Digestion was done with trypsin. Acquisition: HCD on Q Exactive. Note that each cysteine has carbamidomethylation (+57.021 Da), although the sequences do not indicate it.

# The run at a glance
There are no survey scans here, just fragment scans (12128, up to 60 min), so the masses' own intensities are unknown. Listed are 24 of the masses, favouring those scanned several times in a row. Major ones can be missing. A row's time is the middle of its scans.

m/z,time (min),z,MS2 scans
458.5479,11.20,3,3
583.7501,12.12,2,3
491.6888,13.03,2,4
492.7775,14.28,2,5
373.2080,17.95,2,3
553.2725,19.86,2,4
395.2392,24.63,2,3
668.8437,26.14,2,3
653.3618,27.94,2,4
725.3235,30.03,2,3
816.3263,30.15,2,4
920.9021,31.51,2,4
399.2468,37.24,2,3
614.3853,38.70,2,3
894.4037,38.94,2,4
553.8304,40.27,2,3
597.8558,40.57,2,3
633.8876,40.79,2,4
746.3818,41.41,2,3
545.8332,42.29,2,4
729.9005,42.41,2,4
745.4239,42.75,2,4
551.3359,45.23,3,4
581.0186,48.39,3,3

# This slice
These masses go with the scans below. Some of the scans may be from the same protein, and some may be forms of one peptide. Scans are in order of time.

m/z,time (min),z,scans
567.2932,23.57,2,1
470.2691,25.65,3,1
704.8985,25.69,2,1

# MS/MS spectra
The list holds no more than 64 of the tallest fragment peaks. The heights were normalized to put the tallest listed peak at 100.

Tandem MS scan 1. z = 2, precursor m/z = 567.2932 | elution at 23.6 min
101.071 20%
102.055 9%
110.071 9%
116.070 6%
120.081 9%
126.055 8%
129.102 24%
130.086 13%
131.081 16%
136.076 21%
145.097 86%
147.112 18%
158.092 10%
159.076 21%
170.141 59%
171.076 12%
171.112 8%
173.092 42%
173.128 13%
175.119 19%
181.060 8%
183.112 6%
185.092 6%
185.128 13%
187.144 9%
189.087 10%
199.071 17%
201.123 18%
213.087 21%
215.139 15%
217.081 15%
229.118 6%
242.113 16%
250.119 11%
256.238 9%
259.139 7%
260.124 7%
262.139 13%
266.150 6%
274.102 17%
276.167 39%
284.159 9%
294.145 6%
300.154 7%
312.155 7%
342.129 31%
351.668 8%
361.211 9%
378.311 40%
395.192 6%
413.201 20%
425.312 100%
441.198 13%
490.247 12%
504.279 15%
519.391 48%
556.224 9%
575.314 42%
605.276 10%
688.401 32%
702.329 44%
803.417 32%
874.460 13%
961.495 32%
Leading candidate: TASADIAVETR
Match probability: 0.99
Fragment annotation:
101.071 20% (none)
102.055 9% (imm(E))
110.071 9% (none)
116.070 6% (none)
120.081 9% (none)
126.055 8% (none)
129.102 24% (none)
130.086 13% (none)
131.081 16% (none)
136.076 21% (none)
145.097 86% (a2)
147.112 18% (none)
158.092 10% (y1-NH3)
159.076 21% (none)
170.141 59% (none)
171.076 12% (none)
171.112 8% (none)
173.092 42% (b2)
173.128 13% (none)
175.119 19% (y1)
181.060 8% (none)
183.112 6% (none)
185.092 6% (none)
185.128 13% (none)
187.144 9% (none)
189.087 10% (none)
199.071 17% (none)
201.123 18% (none)
213.087 21% (none)
215.139 15% (none)
217.081 15% (none)
229.118 6% (none)
242.113 16% (b3-H2O)
250.119 11% (none)
256.238 9% (none)
259.139 7% (y2-NH3)
260.124 7% (b3)
262.139 13% (none)
266.150 6% (none)
274.102 17% (int(SAD))
276.167 39% (y2)
284.159 9% (none)
294.145 6% (none)
300.154 7% (int(ADI))
312.155 7% (none)
342.129 31% (none)
351.668 8% (none)
361.211 9% (none)
378.311 40% (none)
395.192 6% (none)
413.201 20% (none)
425.312 100% (none)
441.198 13% (none)
490.247 12% (none)
504.279 15% (y4)
519.391 48% (none)
556.224 9% (none)
575.314 42% (y5)
605.276 10% (none)
688.401 32% (y6)
702.329 44% (none)
803.417 32% (y7)
874.460 13% (y8)
961.495 32% (y9)

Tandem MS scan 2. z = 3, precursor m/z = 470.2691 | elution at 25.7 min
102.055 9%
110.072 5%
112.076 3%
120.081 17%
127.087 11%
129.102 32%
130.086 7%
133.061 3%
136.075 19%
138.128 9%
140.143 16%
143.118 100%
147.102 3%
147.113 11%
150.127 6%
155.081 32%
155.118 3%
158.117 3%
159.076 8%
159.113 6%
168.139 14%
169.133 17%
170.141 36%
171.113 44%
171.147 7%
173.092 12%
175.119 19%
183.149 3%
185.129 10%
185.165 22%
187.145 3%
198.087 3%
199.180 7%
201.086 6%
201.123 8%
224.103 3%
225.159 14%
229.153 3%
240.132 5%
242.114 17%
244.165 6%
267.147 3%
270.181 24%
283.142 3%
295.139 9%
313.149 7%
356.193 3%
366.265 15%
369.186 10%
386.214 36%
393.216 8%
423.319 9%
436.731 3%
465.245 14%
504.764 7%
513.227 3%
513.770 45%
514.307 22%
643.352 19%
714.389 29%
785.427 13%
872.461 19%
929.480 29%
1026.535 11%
Leading candidate: GIVLPGSAAEKPNR
Match probability: 0.99
Fragment annotation:
102.055 9% (imm(E))
110.072 5% (none)
112.076 3% (none)
120.081 17% (none)
127.087 11% (int(PG-CO))
129.102 32% (none)
130.086 7% (none)
133.061 3% (none)
136.075 19% (none)
138.128 9% (none)
140.143 16% (none)
143.118 100% (a2)
147.102 3% (none)
147.113 11% (none)
150.127 6% (none)
155.081 32% (int(PG))
155.118 3% (none)
158.117 3% (none)
159.076 8% (int(SA))
159.113 6% (none)
168.139 14% (none)
169.133 17% (none)
170.141 36% (none)
171.113 44% (b2)
171.147 7% (none)
173.092 12% (int(AE-CO))
175.119 19% (y1)
183.149 3% (none)
185.129 10% (none)
185.165 22% (none)
187.145 3% (none)
198.087 3% (none)
199.180 7% (none)
201.086 6% (int(AE))
201.123 8% (none)
224.103 3% (int(PGS-H2O))
225.159 14% (none)
229.153 3% (none)
240.132 5% (none)
242.114 17% (int(PGS))
244.165 6% (none)
267.147 3% (none)
270.181 24% (b3)
283.142 3% (none)
295.139 9% (none)
313.149 7% (int(PGSA))
356.193 3% (none)
366.265 15% (none)
369.186 10% (y3-NH3)
386.214 36% (y3)
393.216 8% (y7^2+)
423.319 9% (none)
436.731 3% (y8^2+)
465.245 14% (y9^2+)
504.764 7% (y10-H2O^2+)
513.227 3% (int(PGSAAE))
513.770 45% (y10^2+)
514.307 22% (y4)
643.352 19% (y5)
714.389 29% (y6)
785.427 13% (y7)
872.461 19% (y8)
929.480 29% (y9)
1026.535 11% (y10)

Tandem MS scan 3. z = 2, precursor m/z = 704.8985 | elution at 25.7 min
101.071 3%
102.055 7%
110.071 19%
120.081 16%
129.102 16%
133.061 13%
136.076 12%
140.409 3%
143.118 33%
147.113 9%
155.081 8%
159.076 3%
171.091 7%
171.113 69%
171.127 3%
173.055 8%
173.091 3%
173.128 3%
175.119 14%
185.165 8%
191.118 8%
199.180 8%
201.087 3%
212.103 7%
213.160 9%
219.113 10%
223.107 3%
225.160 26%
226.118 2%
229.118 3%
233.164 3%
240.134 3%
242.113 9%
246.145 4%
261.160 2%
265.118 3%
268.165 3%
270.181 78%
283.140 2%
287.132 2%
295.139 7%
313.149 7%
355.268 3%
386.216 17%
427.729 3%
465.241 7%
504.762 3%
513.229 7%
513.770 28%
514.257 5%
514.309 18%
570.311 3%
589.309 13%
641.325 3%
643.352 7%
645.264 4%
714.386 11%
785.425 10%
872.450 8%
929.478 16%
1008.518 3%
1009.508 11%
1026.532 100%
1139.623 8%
The same neutral mass as scan 2, in a different charge state and at about the same time. Recurring here: that scan's y5, y6, y7, y8, y9, y9^2+, y10 and y10^2+.
Leading candidate: GIVLPGSAAEKPNR
Match probability: 0.99
Fragment annotation:
101.071 3% (none)
102.055 7% (imm(E))
110.071 19% (none)
120.081 16% (none)
129.102 16% (none)
133.061 13% (none)
136.076 12% (none)
140.409 3% (none)
143.118 33% (a2)
147.113 9% (none)
155.081 8% (int(PG))
159.076 3% (int(SA))
171.091 7% (none)
171.113 69% (b2)
171.127 3% (none)
173.055 8% (none)
173.091 3% (int(AE-CO))
173.128 3% (none)
175.119 14% (y1)
185.165 8% (int(IV-CO))
191.118 8% (none)
199.180 8% (none)
201.087 3% (int(AE))
212.103 7% (int(PN))
213.160 9% (int(IV))
219.113 10% (none)
223.107 3% (none)
225.160 26% (none)
226.118 2% (none)
229.118 3% (none)
233.164 3% (none)
240.134 3% (none)
242.113 9% (int(PGS))
246.145 4% (none)
261.160 2% (none)
265.118 3% (none)
268.165 3% (int(LPG))
270.181 78% (b3)
283.140 2% (none)
287.132 2% (int(GSAA))
295.139 7% (none)
313.149 7% (int(PGSA))
355.268 3% (none)
386.216 17% (y3)
427.729 3% (y8-H2O^2+)
465.241 7% (y9^2+)
504.762 3% (y10-H2O^2+)
513.229 7% (int(PGSAAE))
513.770 28% (y10^2+)
514.257 5% (none)
514.309 18% (y4)
570.311 3% (y11^2+)
589.309 13% (none)
641.325 3% (none)
643.352 7% (y5)
645.264 4% (none)
714.386 11% (y6)
785.425 10% (y7)
872.450 8% (y8)
929.478 16% (y9)
1008.518 3% (y10-H2O)
1009.508 11% (y10-NH3)
1026.532 100% (y10)
1139.623 8% (y11)

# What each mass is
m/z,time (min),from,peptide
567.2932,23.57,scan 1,TASADIAVETR
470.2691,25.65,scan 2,GIVLPGSAAEKPNR
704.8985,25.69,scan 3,GIVLPGSAAEKPNR